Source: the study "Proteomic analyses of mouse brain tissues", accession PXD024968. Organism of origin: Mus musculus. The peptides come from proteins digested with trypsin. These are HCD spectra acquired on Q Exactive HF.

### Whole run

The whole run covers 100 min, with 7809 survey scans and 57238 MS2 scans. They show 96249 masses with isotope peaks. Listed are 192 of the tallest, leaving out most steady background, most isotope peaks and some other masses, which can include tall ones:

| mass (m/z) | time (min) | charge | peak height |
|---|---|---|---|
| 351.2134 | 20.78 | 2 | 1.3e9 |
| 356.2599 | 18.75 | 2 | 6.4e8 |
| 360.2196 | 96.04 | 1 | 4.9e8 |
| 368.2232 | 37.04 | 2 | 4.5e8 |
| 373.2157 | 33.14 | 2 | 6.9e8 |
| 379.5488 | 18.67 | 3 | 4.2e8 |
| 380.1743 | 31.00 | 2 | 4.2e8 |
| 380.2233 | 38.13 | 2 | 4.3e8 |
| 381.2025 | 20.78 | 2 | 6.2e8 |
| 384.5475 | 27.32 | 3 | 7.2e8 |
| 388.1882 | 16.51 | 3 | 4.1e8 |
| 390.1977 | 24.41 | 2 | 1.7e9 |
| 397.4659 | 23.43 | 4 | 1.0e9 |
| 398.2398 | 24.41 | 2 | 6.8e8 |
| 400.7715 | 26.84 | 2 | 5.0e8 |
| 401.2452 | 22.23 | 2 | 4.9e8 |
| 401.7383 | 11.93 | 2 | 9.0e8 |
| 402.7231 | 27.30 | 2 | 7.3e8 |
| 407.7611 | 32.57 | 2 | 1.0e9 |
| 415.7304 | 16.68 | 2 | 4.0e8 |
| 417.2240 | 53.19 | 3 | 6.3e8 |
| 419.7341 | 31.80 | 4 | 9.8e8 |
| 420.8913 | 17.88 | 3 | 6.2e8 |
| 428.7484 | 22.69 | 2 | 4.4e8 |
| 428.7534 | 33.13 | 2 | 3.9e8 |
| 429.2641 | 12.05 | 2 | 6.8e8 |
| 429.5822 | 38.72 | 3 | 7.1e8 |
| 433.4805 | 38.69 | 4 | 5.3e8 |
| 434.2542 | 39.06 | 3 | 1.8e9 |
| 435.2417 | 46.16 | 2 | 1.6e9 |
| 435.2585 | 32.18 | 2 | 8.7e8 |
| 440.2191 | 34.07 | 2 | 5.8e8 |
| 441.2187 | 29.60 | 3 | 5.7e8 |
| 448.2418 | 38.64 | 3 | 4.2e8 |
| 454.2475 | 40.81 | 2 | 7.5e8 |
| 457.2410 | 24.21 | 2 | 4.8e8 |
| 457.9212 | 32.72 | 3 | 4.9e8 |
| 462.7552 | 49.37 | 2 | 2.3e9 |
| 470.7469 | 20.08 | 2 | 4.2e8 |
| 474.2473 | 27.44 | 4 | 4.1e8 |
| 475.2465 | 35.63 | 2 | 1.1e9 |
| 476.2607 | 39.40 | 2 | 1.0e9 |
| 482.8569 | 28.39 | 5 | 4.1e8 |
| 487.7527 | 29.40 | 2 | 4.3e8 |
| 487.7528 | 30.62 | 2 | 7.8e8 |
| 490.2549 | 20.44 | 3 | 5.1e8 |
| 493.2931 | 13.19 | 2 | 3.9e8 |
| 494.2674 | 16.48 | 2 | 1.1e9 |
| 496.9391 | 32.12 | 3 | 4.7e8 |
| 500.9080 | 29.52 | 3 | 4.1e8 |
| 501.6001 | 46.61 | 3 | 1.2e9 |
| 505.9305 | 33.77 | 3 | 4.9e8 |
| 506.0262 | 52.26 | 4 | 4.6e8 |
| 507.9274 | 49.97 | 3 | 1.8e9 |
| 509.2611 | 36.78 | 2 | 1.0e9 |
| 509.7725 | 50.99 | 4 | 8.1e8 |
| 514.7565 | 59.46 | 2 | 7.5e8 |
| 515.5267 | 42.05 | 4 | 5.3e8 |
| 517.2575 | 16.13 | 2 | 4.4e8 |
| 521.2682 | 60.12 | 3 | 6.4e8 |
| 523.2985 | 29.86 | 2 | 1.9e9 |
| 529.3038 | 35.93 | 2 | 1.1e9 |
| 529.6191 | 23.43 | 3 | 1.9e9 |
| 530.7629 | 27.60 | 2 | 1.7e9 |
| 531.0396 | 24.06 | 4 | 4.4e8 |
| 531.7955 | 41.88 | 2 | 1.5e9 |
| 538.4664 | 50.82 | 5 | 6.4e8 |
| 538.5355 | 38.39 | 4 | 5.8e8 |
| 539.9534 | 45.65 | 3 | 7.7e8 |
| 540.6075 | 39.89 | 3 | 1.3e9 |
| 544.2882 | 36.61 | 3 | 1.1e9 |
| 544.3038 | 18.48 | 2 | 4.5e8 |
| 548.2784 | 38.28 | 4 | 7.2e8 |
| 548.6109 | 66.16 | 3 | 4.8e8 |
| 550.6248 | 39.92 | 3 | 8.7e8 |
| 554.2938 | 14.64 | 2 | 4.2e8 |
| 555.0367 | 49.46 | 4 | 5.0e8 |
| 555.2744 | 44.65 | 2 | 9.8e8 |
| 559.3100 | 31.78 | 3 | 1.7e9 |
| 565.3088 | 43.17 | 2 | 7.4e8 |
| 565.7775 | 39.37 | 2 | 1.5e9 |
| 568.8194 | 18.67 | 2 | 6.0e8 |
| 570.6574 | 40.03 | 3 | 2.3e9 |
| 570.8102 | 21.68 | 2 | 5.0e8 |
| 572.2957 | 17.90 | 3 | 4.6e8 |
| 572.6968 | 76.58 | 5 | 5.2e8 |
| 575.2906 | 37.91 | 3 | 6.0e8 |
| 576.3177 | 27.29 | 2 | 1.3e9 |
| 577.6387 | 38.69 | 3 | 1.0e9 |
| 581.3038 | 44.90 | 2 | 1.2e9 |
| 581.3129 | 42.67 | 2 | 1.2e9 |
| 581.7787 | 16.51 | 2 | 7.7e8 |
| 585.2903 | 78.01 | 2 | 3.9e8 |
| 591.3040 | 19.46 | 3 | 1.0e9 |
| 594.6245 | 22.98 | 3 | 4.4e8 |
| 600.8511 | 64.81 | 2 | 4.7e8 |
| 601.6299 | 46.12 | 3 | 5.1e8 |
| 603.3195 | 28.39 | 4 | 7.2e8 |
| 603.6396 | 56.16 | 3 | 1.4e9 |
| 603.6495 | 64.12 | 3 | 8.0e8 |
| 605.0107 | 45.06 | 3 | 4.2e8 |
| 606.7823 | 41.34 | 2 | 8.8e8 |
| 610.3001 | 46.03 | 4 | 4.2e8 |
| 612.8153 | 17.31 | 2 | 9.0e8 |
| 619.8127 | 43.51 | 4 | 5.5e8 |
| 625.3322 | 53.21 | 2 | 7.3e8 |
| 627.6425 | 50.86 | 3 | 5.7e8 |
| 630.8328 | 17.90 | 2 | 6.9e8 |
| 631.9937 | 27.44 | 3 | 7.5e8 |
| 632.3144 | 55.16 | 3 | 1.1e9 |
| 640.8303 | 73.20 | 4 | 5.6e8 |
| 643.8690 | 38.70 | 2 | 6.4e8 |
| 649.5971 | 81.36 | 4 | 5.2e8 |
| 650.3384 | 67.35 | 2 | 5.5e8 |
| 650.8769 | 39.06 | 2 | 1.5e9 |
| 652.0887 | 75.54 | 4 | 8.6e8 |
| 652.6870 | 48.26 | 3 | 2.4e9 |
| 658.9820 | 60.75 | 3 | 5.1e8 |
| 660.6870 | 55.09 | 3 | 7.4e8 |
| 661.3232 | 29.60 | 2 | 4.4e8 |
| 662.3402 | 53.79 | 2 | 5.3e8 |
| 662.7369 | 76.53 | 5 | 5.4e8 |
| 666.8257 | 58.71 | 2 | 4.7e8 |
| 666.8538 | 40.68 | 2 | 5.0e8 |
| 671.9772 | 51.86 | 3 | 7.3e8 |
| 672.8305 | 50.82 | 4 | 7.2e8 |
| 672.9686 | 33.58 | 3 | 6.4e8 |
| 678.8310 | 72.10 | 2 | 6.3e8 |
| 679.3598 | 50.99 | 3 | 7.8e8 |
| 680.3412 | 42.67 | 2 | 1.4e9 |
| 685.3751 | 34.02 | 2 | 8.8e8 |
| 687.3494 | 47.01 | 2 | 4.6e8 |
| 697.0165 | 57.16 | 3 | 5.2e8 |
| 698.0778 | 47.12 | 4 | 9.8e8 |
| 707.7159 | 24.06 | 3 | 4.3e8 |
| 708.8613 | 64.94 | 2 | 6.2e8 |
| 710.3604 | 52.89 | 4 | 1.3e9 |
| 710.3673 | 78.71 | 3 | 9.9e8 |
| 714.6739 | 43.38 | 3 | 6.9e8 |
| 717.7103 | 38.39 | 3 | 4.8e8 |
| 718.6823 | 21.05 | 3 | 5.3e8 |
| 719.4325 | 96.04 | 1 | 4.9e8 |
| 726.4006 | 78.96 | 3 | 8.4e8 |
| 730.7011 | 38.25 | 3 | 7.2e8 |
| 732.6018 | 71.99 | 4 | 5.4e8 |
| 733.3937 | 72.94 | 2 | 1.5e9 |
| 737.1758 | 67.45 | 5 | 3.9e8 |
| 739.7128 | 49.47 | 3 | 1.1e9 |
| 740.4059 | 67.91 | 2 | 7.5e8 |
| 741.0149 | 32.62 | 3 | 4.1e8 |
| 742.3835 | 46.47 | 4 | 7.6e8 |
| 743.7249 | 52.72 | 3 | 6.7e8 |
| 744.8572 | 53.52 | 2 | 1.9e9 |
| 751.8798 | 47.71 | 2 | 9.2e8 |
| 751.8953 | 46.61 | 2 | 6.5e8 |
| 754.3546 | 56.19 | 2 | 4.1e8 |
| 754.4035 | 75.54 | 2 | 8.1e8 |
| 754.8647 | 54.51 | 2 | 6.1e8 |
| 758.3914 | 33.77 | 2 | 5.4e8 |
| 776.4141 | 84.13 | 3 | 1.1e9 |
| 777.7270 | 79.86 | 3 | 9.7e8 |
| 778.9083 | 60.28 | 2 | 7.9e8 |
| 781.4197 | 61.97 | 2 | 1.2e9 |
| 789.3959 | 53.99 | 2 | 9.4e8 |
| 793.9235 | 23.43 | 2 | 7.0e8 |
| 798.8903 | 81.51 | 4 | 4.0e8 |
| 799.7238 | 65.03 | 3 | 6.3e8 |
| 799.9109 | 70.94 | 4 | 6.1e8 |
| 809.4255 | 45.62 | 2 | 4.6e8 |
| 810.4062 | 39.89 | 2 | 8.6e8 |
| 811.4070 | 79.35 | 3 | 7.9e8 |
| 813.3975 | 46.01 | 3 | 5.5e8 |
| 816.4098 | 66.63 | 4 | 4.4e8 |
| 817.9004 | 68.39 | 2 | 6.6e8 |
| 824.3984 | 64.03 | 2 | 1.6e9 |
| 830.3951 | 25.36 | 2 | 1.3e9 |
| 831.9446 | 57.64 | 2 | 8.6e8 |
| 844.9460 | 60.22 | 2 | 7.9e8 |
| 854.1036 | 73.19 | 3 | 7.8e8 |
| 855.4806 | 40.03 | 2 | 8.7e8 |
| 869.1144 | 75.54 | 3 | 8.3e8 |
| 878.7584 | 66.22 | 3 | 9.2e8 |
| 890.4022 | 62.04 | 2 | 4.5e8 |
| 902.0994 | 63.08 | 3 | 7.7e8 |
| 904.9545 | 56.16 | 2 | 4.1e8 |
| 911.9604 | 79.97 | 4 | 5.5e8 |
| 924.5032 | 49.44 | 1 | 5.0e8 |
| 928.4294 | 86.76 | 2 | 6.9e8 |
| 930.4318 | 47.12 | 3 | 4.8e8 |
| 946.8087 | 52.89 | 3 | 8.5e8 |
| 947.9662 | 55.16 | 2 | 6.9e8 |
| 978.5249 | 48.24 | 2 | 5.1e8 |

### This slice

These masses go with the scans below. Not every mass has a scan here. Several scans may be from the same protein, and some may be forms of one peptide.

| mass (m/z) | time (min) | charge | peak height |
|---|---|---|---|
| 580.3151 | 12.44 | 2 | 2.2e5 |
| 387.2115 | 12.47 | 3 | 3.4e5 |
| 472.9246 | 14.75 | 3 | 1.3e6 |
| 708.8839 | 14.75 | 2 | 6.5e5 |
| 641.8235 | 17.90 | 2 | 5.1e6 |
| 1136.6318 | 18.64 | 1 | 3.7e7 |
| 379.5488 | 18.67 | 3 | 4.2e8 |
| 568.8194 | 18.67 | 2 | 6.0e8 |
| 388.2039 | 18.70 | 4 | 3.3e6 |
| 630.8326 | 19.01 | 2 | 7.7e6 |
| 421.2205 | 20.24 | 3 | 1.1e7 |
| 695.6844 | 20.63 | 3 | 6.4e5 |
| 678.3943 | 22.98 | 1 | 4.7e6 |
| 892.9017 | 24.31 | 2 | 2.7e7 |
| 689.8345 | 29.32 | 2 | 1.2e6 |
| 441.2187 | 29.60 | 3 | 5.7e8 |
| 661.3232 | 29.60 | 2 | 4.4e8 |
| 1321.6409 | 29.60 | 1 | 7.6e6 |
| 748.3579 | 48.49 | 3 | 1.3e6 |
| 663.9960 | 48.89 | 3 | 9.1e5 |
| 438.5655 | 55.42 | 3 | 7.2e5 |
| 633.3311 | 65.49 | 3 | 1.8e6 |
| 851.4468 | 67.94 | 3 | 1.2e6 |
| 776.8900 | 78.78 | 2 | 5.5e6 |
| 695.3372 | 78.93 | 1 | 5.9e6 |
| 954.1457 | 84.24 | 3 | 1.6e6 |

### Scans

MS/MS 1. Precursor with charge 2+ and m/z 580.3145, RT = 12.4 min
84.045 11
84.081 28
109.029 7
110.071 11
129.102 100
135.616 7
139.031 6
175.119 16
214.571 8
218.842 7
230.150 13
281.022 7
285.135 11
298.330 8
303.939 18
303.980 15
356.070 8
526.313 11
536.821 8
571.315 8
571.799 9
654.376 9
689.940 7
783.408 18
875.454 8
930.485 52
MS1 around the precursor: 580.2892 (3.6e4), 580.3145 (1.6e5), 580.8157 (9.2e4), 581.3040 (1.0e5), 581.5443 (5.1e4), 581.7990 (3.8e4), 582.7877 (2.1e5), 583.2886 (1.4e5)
Ion assignments:
- y1 +R, 175.119
- y4 +HTI, 526.313
- y5 +Q, 654.376
- y6 +E, 783.408
- y7 +F, 930.485
- b2 +TK, 230.150
- precursor-H2O^2, 571.315
- precursor-NH3^2, 571.799
- immonium E-H2O, 84.045
- immonium K-NH3, 84.081
- immonium H, 110.071
Matches:
#1 TKFEQHTIR, confident, 99%
From: Mitofusin-1 (Mfn1, Q811U4)

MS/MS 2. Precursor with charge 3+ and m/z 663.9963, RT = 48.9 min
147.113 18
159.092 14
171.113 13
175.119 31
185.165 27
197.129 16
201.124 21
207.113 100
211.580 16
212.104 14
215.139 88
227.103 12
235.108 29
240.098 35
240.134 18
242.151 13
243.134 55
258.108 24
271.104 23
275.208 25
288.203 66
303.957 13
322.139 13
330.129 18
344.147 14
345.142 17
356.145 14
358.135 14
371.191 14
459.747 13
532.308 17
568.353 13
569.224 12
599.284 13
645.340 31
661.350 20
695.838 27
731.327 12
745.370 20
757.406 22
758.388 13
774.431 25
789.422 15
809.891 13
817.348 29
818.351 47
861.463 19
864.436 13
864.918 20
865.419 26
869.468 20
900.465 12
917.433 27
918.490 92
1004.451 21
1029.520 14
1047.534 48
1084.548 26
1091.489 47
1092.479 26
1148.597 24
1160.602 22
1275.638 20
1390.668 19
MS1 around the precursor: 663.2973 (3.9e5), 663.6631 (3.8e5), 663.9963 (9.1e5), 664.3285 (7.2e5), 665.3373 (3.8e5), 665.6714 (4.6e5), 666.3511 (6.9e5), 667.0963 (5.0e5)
Ion assignments:
- y1 +K, 147.113
- y2 +K, 275.208
- y4 +QE, 532.308
- y5 +E, 661.350
- y6 +L, 774.431
- y7 +S, 861.463
- y8 +G, 918.490
- y8^2, 459.747
- y9 +E, 1047.534
- y10 +L, 1160.602
- y11 +D, 1275.638
- y12 +D, 1390.668
- y12^2, 695.838
- b2 +LE, 243.134
- b3 +Q, 371.191
- y6-NH3, 757.406
- y8-H2O, 900.465
- y9-H2O, 1029.520
- y15-H2O^2, 865.419
- a2, 215.139
- DDL internal, 344.147
- QTD internal, 345.142
Matches:
#1 LEQQTDDLEGSLEQEKK, fairly confident, 90%
From: a variant or close relative of Myosin-4 (Myh4, Q5SX39)

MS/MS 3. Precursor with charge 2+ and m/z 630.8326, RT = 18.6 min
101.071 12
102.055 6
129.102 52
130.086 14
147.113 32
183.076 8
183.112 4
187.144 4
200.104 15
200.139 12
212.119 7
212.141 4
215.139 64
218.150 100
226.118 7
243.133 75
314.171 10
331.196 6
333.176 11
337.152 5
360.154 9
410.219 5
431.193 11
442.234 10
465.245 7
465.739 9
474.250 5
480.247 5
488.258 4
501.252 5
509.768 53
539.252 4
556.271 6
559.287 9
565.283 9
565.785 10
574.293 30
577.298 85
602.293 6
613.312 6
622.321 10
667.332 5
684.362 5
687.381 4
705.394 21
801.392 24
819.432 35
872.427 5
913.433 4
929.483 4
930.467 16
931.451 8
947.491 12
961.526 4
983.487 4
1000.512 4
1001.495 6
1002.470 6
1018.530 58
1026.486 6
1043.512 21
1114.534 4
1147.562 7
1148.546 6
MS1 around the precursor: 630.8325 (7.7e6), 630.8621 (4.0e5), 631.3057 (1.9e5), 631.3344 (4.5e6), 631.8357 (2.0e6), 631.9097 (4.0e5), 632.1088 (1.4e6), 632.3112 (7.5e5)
Ion assignments:
- y1 +K, 147.113
- y2 +A, 218.150
- y3 +D, 333.176
- y4 +F, 480.247
- y5 +P, 577.298
- y6 +K, 705.394
- y7 +N, 819.432
- y7^2, 410.219
- y8 +Q, 947.491
- y8^2, 474.250
- y9 +A, 1018.530
- y9^2, 509.768
- y10 +E, 1147.562
- y10^2, 574.293
- b2 +IE, 243.133
- b3 +A, 314.171
- b4 +Q, 442.234
- b5 +N, 556.271
- b6 +K, 684.362
- b9 +PFD, 1043.512
- y1-H2O, 129.102
- y1-NH3, 130.086
- y2-H2O, 200.139
- y5-H2O, 559.287
- y6-H2O, 687.381
- y8-H2O, 929.483
- y8-NH3, 930.467
- y8-H2O^2, 465.245
- y8-NH3^2, 465.739
- y9-H2O, 1000.512
- y9-NH3, 1001.495
- y9-NH3^2, 501.252
- y10-H2O^2, 565.283
- b5-NH3, 539.252
- b6-NH3, 667.332
- b9-NH3, 1026.486
- a2, 215.139
- precursor-NH3^2, 622.321
- AQ internal, 200.104
- PFD internal, 360.154
- PFDA internal, 431.193
- immonium Q, 101.071
- immonium E, 102.055
- y10-H2O^2 13C, 565.785
Matches:
#1 IEAQNKPFDAK, confident, 99%
From: Myosin-4 (Myh4, Q5SX39) (or a close relative)

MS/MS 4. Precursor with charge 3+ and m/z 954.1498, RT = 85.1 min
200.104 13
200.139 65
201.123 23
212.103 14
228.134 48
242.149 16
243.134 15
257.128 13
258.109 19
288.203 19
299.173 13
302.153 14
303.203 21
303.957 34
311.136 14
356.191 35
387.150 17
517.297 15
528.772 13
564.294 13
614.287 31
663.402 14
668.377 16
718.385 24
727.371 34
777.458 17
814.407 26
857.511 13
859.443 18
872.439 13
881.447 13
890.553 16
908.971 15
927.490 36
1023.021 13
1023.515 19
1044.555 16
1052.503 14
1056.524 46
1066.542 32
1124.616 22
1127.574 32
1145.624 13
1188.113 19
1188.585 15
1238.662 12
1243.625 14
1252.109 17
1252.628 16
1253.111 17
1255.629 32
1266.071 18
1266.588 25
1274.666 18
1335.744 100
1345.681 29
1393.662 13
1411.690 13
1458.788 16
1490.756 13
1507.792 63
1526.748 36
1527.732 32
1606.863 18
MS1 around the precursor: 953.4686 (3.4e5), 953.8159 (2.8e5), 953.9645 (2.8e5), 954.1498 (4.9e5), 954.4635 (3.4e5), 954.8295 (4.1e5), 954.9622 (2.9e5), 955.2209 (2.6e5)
Ion assignments:
- y7, 859.443
- y9 +GK, 1044.555
- y10 +T, 1145.624
- y11 +E, 1274.666
- y12 +A, 1345.681
- y13 +I, 1458.788
- y16^2 +TEQ, 908.971
- y18^2 +DL, 1023.021
- y19^2 +S, 1066.542
- y22^2 +EEI, 1252.109
- b2 +NL, 228.134
- b3 +Q, 356.191
- b5 +EE, 614.287
- b6 +I, 727.371
- b7 +S, 814.407
- y22-NH3^2, 1243.625
- a2, 200.139
- QEE internal, 387.150
- y18^2 13C, 1023.515
Matches:
#1 NLQEEISDLTEQIAETGKNLQEVEK at M+2, confident, 99%
From: a variant or close relative of Myosin-4 (Myh4, Q5SX39)

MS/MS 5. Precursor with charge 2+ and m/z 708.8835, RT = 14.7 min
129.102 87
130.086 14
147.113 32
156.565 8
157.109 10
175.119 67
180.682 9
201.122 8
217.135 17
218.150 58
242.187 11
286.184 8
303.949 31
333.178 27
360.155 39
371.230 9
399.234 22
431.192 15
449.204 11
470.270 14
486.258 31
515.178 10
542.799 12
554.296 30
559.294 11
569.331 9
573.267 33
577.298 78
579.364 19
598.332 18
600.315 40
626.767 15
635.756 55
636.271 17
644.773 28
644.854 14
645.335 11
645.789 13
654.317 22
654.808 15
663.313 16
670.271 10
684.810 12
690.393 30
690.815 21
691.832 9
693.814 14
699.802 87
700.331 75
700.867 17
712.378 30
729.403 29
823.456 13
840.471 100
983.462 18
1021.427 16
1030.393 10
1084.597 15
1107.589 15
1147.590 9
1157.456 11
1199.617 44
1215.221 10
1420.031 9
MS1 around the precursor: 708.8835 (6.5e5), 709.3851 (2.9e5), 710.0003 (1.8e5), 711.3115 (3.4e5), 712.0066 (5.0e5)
Compared with scan 3, the neutral mass is about 156.10 Da heavier. Shared peaks include that scan's y1, y2, y3 and y5. Moved by the same mass: that scan's b2 to 399.234 (b3 here), b3 to 470.270 (b4 here), b4 to 598.332 (b5 here), b5 to 712.378 (b6 here), b6 to 840.471 (b7 here).
Ion assignments:
- y1 +K, 147.113
- y2 +A, 218.150
- y3 +D, 333.178
- y5 +PF, 577.298
- y10, 1147.590
- b3 +RIE, 399.234
- b4 +A, 470.270
- b5 +Q, 598.332
- b6 +N, 712.378
- b7 +K, 840.471
- b9 +PF, 1084.597
- b9^2, 542.799
- b10 +D, 1199.617
- b10^2, 600.315
- y1-H2O, 129.102
- y1-NH3, 130.086
- y2-NH3, 201.122
- y5-H2O, 559.294
- b7-NH3, 823.456
- PFD internal, 360.155
- PFDA internal, 431.192
Matches:
#1 RIEAQNKPFDAK, confident, 99%
From: Myosin-4 (Myh4, Q5SX39) (or a close relative)

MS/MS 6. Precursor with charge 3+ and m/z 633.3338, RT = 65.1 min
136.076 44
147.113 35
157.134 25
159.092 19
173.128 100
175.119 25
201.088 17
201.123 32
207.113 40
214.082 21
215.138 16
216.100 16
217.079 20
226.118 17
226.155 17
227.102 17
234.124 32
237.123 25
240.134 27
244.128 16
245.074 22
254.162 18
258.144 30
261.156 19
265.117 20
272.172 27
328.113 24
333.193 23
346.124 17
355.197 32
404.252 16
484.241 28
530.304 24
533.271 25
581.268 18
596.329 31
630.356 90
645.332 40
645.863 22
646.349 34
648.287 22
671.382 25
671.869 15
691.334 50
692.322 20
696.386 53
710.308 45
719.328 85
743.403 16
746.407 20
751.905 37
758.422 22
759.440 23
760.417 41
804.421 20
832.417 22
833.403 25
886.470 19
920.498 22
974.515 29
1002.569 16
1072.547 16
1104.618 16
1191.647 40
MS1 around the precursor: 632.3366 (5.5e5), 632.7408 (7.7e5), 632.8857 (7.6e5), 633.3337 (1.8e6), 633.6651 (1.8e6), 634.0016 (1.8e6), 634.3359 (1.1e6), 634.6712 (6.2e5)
Ion assignments:
- y1 +K, 147.113
- y2 +N, 261.156
- y7, 920.498
- y9 +AL, 1104.618
- y10 +S, 1191.647
- y10^2, 596.329
- y11^2 +V, 645.863
- y12^2 +T, 696.386
- y13^2 +Q, 760.417
- y2-NH3, 244.128
- y13-NH3^2, 751.905
- b3-H2O, 214.082
Matches:
#1 GSSFQTVSALFRENLNK, fairly confident, 90%
From: Myosin-4 (Myh4, Q5SX39) (or a close relative)

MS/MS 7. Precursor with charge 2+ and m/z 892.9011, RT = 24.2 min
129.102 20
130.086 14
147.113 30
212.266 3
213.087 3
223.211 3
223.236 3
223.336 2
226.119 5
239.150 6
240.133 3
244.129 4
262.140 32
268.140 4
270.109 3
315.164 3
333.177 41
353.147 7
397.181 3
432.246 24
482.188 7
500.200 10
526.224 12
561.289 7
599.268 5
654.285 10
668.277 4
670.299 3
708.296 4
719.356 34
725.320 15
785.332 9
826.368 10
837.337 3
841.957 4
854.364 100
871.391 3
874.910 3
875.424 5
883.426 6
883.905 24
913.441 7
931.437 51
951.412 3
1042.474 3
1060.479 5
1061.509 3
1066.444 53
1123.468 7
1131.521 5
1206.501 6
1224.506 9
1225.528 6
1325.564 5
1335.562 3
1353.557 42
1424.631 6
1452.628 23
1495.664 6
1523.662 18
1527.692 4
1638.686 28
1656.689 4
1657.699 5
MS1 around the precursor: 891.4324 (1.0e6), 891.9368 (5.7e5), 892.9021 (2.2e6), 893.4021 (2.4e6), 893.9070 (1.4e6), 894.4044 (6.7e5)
Ion assignments:
- y1 +K, 147.113
- y2 +D, 262.140
- y3 +A, 333.177
- y4 +V, 432.246
- y5 +E, 561.289
- y7 +GT, 719.356
- y9 +PD, 931.437
- y10 +E, 1060.479
- y11 +A, 1131.521
- b2 +[-17.0265]-QR, 268.140
- b3 +E, 397.181
- b4 +E, 526.224
- b5 +Q, 654.285
- b6 +A, 725.320
- b7 +E, 854.364
- b8 +P, 951.412
- b9 +D, 1066.444
- b10 +G, 1123.468
- b11 +T, 1224.506
- b12 +E, 1353.557
- b13 +V, 1452.628
- b14 +A, 1523.662
- b15 +D, 1638.686
- y1-H2O, 129.102
- y1-NH3, 130.086
- y2-H2O, 244.129
- y3-H2O, 315.164
- y10-H2O, 1042.474
- b6-NH3, 708.296
- b7-NH3, 837.337
- b11-H2O, 1206.501
- b12-H2O^2, 668.277
- a7, 826.368
- a12, 1325.564
- a13, 1424.631
- a14, 1495.664
- precursor-H2O^2, 883.905
- PD internal, 213.087
- PDG internal, 270.109
- PDGTE internal, 500.200
- PDGTEV internal, 599.268
Matches:
#1 [-17.0265]-QREEQAEPDGTEVADK, confident, 99%
From: Myosin-4 (Myh4, Q5SX39) (or a close relative)

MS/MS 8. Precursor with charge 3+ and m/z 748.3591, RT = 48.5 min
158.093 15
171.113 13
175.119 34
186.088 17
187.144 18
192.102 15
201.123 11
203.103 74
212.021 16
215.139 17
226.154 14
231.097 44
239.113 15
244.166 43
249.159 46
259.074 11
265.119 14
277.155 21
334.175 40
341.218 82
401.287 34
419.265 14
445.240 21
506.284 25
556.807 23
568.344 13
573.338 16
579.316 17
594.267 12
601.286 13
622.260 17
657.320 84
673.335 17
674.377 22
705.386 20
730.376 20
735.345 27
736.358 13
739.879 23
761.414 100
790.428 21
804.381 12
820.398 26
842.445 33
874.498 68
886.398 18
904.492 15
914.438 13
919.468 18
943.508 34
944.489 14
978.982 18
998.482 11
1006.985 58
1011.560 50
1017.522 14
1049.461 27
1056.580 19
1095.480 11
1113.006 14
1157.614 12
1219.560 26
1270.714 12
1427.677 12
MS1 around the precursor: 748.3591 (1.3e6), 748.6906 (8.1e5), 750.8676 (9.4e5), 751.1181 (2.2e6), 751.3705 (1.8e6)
Ion assignments:
- y2 +PK, 244.166
- y3 +P, 341.218
- y3^2, 171.113
- y6 +SMN, 673.335
- y7 +F, 820.398
- y8 +V, 919.468
- y12, 1427.677
- y16^2, 914.438
- y19^2 +GGA, 1006.985
- b2 +TE, 231.097
- b10, 944.489
- y2-H2O, 226.154
- y19-NH3^2, 998.482
- b17-NH3^2, 886.398
- a2, 203.103
- GGA internal, 186.088
- VFS internal, 334.175
Matches:
#1 TEGGATVTVKDDQVFSMNPPK, carrying a sodium ion in place of a proton (+21.982 Da) at an undetermined site, tentative, 40%
From: Myosin-4 (Myh4, Q5SX39), if the peptide is right

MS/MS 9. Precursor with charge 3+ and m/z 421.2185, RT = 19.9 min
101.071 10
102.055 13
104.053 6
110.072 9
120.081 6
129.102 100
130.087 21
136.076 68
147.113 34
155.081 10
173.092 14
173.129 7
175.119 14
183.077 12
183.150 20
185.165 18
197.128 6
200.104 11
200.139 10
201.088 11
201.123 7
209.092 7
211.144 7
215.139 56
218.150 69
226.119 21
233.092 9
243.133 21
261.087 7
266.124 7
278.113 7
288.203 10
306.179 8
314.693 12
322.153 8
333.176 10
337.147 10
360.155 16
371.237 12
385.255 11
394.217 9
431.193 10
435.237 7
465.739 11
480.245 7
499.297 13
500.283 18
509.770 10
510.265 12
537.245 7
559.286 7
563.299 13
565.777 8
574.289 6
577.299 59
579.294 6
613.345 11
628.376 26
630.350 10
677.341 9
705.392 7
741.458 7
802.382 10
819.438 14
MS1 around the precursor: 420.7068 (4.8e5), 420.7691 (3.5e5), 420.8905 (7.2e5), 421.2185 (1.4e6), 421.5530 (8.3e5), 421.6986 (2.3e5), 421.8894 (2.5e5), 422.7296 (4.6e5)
Against scan 3, this peptide measures about 0.98 Da heavier. The peaks in common include that scan's b2, y1, y2, y3, y4, y5, y6 and y7. Moved by the same mass, divided by the ion's charge: scan 3's y9^2 to 510.265.
Ion assignments:
- y1 +K, 147.113
- y2 +A, 218.150
- y3 +D, 333.176
- y4 +F, 480.245
- y5 +P, 577.299
- y6 +K, 705.392
- y7 +N, 819.438
- y9^2 +AQ[+0.9840], 510.265
- b2 +IE, 243.133
- y1-H2O, 129.102
- y1-NH3, 130.087
- y2-H2O, 200.139
- y2-NH3, 201.123
- y5-H2O, 559.286
- y8-H2O^2, 465.739
- y10-H2O^2, 565.777
- a2, 215.139
- PFD internal, 360.155
- PFDA internal, 431.193
- immonium E, 102.055
- immonium F, 120.081
Matches:
#1 IEAQ[+0.9840]NKPFDAK, leaning, 65%
#2 IEAQNKPFDAK at M+1, doubtful, 25%
#3 IEAQN[+0.9840]KPFDAK, doubtful, 5%
From: Myosin-4 (Myh4, Q5SX39) (or a close relative)

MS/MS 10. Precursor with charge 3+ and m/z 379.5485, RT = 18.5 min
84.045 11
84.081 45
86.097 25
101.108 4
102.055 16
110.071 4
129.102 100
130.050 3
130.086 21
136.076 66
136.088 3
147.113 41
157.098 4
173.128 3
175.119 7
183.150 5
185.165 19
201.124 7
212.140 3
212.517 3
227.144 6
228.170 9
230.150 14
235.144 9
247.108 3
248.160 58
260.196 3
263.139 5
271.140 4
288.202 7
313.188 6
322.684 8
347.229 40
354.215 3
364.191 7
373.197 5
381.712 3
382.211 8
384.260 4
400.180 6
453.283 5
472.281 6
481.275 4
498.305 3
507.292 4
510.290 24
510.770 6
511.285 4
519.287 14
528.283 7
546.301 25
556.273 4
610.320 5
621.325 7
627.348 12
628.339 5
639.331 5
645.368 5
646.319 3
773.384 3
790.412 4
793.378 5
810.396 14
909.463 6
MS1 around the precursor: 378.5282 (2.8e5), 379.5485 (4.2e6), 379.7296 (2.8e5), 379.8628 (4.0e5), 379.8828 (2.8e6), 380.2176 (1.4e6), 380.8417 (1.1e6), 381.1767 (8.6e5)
Ion assignments:
- y1 +K, 147.113
- y2 +T, 248.160
- y3 +V, 347.229
- y4 +Y, 510.290
- y5 +E, 639.331
- y7 +GN, 810.396
- y8 +V, 909.463
- y9^2 +K, 519.287
- b2 +VK, 228.170
- b4 +VG, 384.260
- b5 +N, 498.305
- b6 +E, 627.348
- b7 +Y, 790.412
- y1-H2O, 129.102
- y1-NH3, 130.086
- y2-H2O, 230.150
- y5-H2O, 621.325
- y7-NH3, 793.378
- y9-NH3^2, 510.770
- b5-NH3, 481.275
- b6-NH3, 610.320
- b7-NH3, 773.384
- VG internal, 157.098
- VT-CO internal, 173.128
- VT internal, 201.124
- YV-CO internal, 235.144
- YV internal, 263.139
- VGN internal, 271.140
- VGNE internal, 400.180
- immonium E-H2O, 84.045
- immonium K-NH3, 84.081
- immonium K, 101.108
- immonium E, 102.055
- immonium Y, 136.076
Matches:
#1 VKVGNEYVTK, confident, 99%
From: Myosin-4 (Myh4, Q5SX39) (or a close relative)

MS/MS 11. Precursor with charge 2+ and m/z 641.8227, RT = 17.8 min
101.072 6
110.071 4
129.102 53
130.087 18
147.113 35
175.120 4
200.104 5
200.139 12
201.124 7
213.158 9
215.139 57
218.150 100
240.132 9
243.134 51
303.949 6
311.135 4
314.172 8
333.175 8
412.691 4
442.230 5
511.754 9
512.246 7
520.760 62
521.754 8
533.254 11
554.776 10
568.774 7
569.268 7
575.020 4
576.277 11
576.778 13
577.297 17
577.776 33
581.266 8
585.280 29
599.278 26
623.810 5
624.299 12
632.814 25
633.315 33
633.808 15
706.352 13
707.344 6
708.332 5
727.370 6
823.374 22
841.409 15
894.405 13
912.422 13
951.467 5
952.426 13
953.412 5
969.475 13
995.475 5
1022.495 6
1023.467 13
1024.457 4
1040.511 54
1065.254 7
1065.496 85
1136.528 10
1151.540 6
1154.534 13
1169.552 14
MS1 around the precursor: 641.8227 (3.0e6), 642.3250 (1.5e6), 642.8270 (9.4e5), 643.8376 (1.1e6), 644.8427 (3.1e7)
Ion assignments: no assignments
Matches: no confident match

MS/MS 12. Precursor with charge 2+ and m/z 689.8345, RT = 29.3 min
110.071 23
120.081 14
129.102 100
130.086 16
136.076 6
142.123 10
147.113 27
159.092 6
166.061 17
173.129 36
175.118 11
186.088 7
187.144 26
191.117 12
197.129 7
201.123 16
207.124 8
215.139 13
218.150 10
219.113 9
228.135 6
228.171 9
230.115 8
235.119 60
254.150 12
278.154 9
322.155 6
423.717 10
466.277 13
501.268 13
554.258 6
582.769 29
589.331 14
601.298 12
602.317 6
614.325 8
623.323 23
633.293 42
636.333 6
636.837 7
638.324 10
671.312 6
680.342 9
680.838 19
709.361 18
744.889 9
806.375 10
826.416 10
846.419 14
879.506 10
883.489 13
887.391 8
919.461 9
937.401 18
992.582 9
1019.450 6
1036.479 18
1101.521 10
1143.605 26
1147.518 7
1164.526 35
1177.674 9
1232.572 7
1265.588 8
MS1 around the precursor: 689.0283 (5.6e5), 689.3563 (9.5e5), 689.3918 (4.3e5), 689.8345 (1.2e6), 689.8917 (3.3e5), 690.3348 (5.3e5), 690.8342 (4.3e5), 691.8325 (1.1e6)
Ion assignments:
- y1 +K, 147.113
- y2 +M, 278.154
- y7, 937.401
- y8 +V, 1036.479
- y9^2 +A, 554.258
- y10 +G, 1164.526
- y10^2, 582.769
- y11 +T, 1265.588
- y11^2, 633.293
- b2 +LT, 215.139
- b10, 1101.521
- b11 +M, 1232.572
- y1-H2O, 129.102
- y1-NH3, 130.086
- y8-NH3, 1019.450
- y10-NH3, 1147.518
- b2-H2O, 197.129
- b3-H2O, 254.150
- a2, 187.144
- precursor-H2O^2, 680.838
- GAV internal, 228.135
- TGA internal, 230.115
- immonium H, 110.071
- immonium Y, 136.076
Matches:
#1 LTGAVMH[+57.0215]YGNMK, leaning, 65%
From: Myosin-4 (Myh4, Q5SX39) (or a close relative), if the peptide is right

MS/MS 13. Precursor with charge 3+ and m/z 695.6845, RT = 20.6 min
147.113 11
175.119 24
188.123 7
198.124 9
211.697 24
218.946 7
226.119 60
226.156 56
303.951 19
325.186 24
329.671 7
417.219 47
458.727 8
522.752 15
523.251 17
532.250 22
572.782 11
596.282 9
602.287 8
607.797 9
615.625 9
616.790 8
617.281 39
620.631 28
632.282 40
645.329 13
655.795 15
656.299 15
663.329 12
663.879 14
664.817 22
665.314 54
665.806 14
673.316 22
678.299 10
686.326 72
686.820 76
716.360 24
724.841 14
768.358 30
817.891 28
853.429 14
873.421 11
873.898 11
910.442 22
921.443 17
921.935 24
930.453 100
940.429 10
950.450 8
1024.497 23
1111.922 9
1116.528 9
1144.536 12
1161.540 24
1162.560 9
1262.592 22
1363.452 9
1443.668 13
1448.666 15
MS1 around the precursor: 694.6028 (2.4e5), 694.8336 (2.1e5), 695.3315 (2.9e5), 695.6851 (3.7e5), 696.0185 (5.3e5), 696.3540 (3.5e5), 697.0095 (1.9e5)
Ion assignments:
- y1 +R, 175.119
- y3 +NQ, 417.219
- y4 +D, 532.250
- y5 +L, 645.329
- y6 +A, 716.360
- y7 +H, 853.429
- y8 +G, 910.442
- y9 +N, 1024.497
- y10 +H, 1161.540
- y11 +T, 1262.592
- y12 +W, 1448.666
- y12^2, 724.841
- y13^2 +S, 768.358
- y14^2 +V, 817.891
- y16^2 +PQ, 930.453
- y16^3, 620.631
- y17^3 +K, 663.329
- b2 +PK, 226.156
- y10-NH3, 1144.536
- y15-NH3^2, 873.421
- y16-H2O^2, 921.443
- y16-NH3^2, 921.935
- b11-H2O^2, 607.797
- PQ-CO internal, 198.124
- PQ internal, 226.119
- PQV internal, 325.186
Matches:
#1 PKPQVSWTHNGHALDNQR, confident, 99%
From: Myosin-binding protein H (Mybph, P70402)

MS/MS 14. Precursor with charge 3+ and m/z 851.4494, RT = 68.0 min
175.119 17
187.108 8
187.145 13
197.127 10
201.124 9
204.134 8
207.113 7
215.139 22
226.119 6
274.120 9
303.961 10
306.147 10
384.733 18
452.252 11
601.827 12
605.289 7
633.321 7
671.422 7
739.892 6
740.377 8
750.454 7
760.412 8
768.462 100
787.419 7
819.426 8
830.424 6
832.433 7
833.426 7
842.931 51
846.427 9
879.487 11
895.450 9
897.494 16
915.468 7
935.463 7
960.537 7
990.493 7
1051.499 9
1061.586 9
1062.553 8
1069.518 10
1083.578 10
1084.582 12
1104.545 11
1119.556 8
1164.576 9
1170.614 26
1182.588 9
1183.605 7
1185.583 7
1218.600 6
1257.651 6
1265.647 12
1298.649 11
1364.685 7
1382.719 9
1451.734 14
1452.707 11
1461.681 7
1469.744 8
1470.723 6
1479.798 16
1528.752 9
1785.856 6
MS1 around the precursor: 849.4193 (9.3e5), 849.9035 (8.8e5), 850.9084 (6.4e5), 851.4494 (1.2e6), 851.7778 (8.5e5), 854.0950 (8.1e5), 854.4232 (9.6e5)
Ion assignments:
- y2 +GK, 204.134
- y7, 768.462
- y7^2, 384.733
- y8 +E, 897.494
- y9 +W, 1083.578
- y10 +S, 1170.614
- b2 +LT, 215.139
- b8, 895.450
- b10 +SS, 1069.518
- b11 +L, 1182.588
- b13 +TV, 1382.719
- b14 +S, 1469.744
- y2-NH3, 187.108
- y7-H2O, 750.454
- y8-H2O, 879.487
- y20-NH3^2, 1104.545
- b2-H2O, 197.127
- b7-H2O, 740.377
- b10-H2O, 1051.499
- b11-H2O, 1164.576
- b12-H2O, 1265.647
- b12-H2O^2, 633.321
- b13-H2O, 1364.685
- b14-H2O, 1451.734
- a2, 187.145
- SL internal, 201.124
- SW internal, 274.120
- PPEK internal, 452.252
- y9 13C, 1084.582
Matches:
#1 LTLEDVSHSSLTVSWEPPEKLGK, fairly confident, 90%
From: Myosin-binding protein H (Mybph, P70402)

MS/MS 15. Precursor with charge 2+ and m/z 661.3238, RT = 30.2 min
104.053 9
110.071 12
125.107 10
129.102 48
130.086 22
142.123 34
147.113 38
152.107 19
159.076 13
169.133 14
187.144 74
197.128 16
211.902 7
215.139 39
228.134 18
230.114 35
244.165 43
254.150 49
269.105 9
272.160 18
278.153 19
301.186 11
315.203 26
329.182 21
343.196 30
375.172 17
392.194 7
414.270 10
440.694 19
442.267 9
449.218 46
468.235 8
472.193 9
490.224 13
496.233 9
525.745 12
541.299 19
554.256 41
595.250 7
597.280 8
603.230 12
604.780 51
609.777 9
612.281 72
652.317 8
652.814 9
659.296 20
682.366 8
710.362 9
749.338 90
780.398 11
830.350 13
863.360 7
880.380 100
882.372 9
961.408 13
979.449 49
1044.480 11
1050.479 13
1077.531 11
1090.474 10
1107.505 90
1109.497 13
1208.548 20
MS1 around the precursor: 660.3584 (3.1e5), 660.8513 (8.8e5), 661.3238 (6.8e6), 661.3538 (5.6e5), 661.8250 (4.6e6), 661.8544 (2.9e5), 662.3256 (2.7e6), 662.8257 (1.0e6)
Ion assignments:
- y1 +K, 147.113
- y2 +M, 278.153
- y3 +N, 392.194
- y4 +G, 449.218
- y5 +Y, 612.281
- y6 +H, 749.338
- y6^2, 375.172
- y7 +M, 880.380
- y7^2, 440.694
- y8 +V, 979.449
- y8^2, 490.224
- y9 +A, 1050.479
- y9^2, 525.745
- y10 +G, 1107.505
- y10^2, 554.256
- y11 +T, 1208.548
- y11^2, 604.780
- b2 +LT, 215.139
- b3 +G, 272.160
- b4 +A, 343.196
- b5 +V, 442.267
- b7 +MH, 710.362
- b10 +YGN, 1044.480
- y1-H2O, 129.102
- y1-NH3, 130.086
- y5-NH3, 595.250
- y7-NH3, 863.360
- y10-NH3, 1090.474
- b2-H2O, 197.128
- b3-H2O, 254.150
- a2, 187.144
- a3, 244.165
- a4, 315.203
- a5, 414.270
- a7, 682.366
- precursor-H2O^2, 652.317
- precursor-NH3^2, 652.814
- TG internal, 159.076
- GAV internal, 228.134
- TGA internal, 230.114
- MH internal, 269.105
- TGAV internal, 329.182
- HYGN internal, 472.193
- immonium M, 104.053
- immonium H, 110.071
Matches:
#1 LTGAVMHYGNMK, confident, 99%
From: Myosin-4 (Myh4, Q5SX39) (or a close relative)

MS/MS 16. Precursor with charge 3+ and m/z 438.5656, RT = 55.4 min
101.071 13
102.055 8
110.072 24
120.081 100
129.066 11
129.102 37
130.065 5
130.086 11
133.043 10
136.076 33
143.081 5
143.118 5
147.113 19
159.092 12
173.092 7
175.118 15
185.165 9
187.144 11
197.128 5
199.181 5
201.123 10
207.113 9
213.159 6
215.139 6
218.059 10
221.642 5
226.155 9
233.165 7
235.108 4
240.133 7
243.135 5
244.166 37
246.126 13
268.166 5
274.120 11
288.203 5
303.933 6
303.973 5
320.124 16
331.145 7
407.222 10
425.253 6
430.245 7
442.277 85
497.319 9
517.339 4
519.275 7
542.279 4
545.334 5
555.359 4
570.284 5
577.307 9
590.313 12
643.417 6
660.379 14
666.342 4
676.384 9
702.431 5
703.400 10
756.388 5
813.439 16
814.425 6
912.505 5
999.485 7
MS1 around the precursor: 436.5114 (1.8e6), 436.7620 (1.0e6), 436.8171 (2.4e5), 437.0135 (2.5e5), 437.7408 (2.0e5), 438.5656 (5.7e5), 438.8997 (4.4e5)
Ion assignments:
- y1 +K, 147.113
- y2 +P, 244.166
- y3 +W, 430.245
- y4 +F, 577.307
- y5 +V, 676.384
- y6 +H, 813.439
- y6^2, 407.222
- y7 +V, 912.505
- b2 +AG, 129.066
- y1-H2O, 129.102
- y1-NH3, 130.086
- y2-H2O, 226.155
- y3-NH3^2, 207.113
- a2, 101.071
- GC[+57.0215]L internal, 331.145
- HVFW internal, 570.284
- immonium H, 110.072
- immonium F, 120.081
- immonium C(cam), 133.043
- immonium W, 159.092
Matches:
#1 AGC[+57.0215]LVHVFWPK, confident, 99%
From: Mitofusin-1 (Mfn1, Q811U4)
Another precursor seems to contribute: GDFIPGLR, 2+, precursor 437.74. Ions: y1 175.118, y2 288.203, b3 320.124, y4 442.277, y5 555.359, y6 702.431

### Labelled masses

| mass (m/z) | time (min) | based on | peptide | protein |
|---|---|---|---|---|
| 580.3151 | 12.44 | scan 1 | TKFEQHTIR | Mfn1 |
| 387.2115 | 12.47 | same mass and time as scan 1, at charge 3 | TKFEQHTIR | Mfn1 |
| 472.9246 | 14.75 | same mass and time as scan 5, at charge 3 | RIEAQNKPFDAK | Myh4 (or a close relative) |
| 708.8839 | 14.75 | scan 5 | RIEAQNKPFDAK | Myh4 (or a close relative) |
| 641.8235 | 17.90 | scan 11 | not assigned | - |
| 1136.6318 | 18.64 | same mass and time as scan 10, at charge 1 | VKVGNEYVTK | Myh4 (or a close relative) |
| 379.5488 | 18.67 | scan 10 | VKVGNEYVTK | Myh4 (or a close relative) |
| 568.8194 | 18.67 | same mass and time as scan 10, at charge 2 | VKVGNEYVTK | Myh4 (or a close relative) |
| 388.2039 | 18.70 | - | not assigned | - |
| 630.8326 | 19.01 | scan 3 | IEAQNKPFDAK | Myh4 (or a close relative) |
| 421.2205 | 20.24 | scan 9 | IEAQ[+0.9840]NKPFDAK (modification uncertain) | Myh4 (or a close relative) |
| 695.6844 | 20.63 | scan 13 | PKPQVSWTHNGHALDNQR | Mybph |
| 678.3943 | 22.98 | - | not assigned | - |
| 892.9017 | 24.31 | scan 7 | [-17.0265]-QREEQAEPDGTEVADK | Myh4 (or a close relative) |
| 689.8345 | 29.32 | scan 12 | LTGAVMH[+57.0215]YGNMK (uncertain) | Myh4 (or a close relative), if the peptide is right |
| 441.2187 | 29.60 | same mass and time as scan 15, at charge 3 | LTGAVMHYGNMK | Myh4 (or a close relative) |
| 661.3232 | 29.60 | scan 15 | LTGAVMHYGNMK | Myh4 (or a close relative) |
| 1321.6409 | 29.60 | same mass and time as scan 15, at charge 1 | LTGAVMHYGNMK | Myh4 (or a close relative) |
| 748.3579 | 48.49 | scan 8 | TEGGATVTVKDDQVFSMNPPK with a sodium ion in place of a proton (+21.982 Da); the site is not settled (only a guess) | Myh4, if the peptide is right |
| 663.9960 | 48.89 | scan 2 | LEQQTDDLEGSLEQEKK | a variant or close relative of Myh4 |
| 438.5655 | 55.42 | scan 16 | AGC[+57.0215]LVHVFWPK | Mfn1 |
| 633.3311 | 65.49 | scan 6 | GSSFQTVSALFRENLNK | Myh4 (or a close relative) |
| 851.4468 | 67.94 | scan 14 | LTLEDVSHSSLTVSWEPPEKLGK | Mybph |
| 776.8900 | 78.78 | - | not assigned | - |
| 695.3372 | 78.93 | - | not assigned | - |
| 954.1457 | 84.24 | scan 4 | NLQEEISDLTEQIAETGKNLQEVEK at M+2 | a variant or close relative of Myh4 |

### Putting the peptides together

- Scans 1 and 16: 2 peptides of Mitofusin-1 (Mfn1, Q811U4). These scans cover residues 154-164 and 335-343 of its 741 residues.
- Scans 2, 3, 4, 5, 6, 7, 9, 10 and 15: 8 peptides of Myosin-4 (Myh4, Q5SX39) or of its close relatives. Scans 8 and 12 may belong here too.
- Scans 13 and 14: 2 peptides of Myosin-binding protein H (Mybph, P70402). These scans cover residues 83-105 and 208-225 of its 483 residues.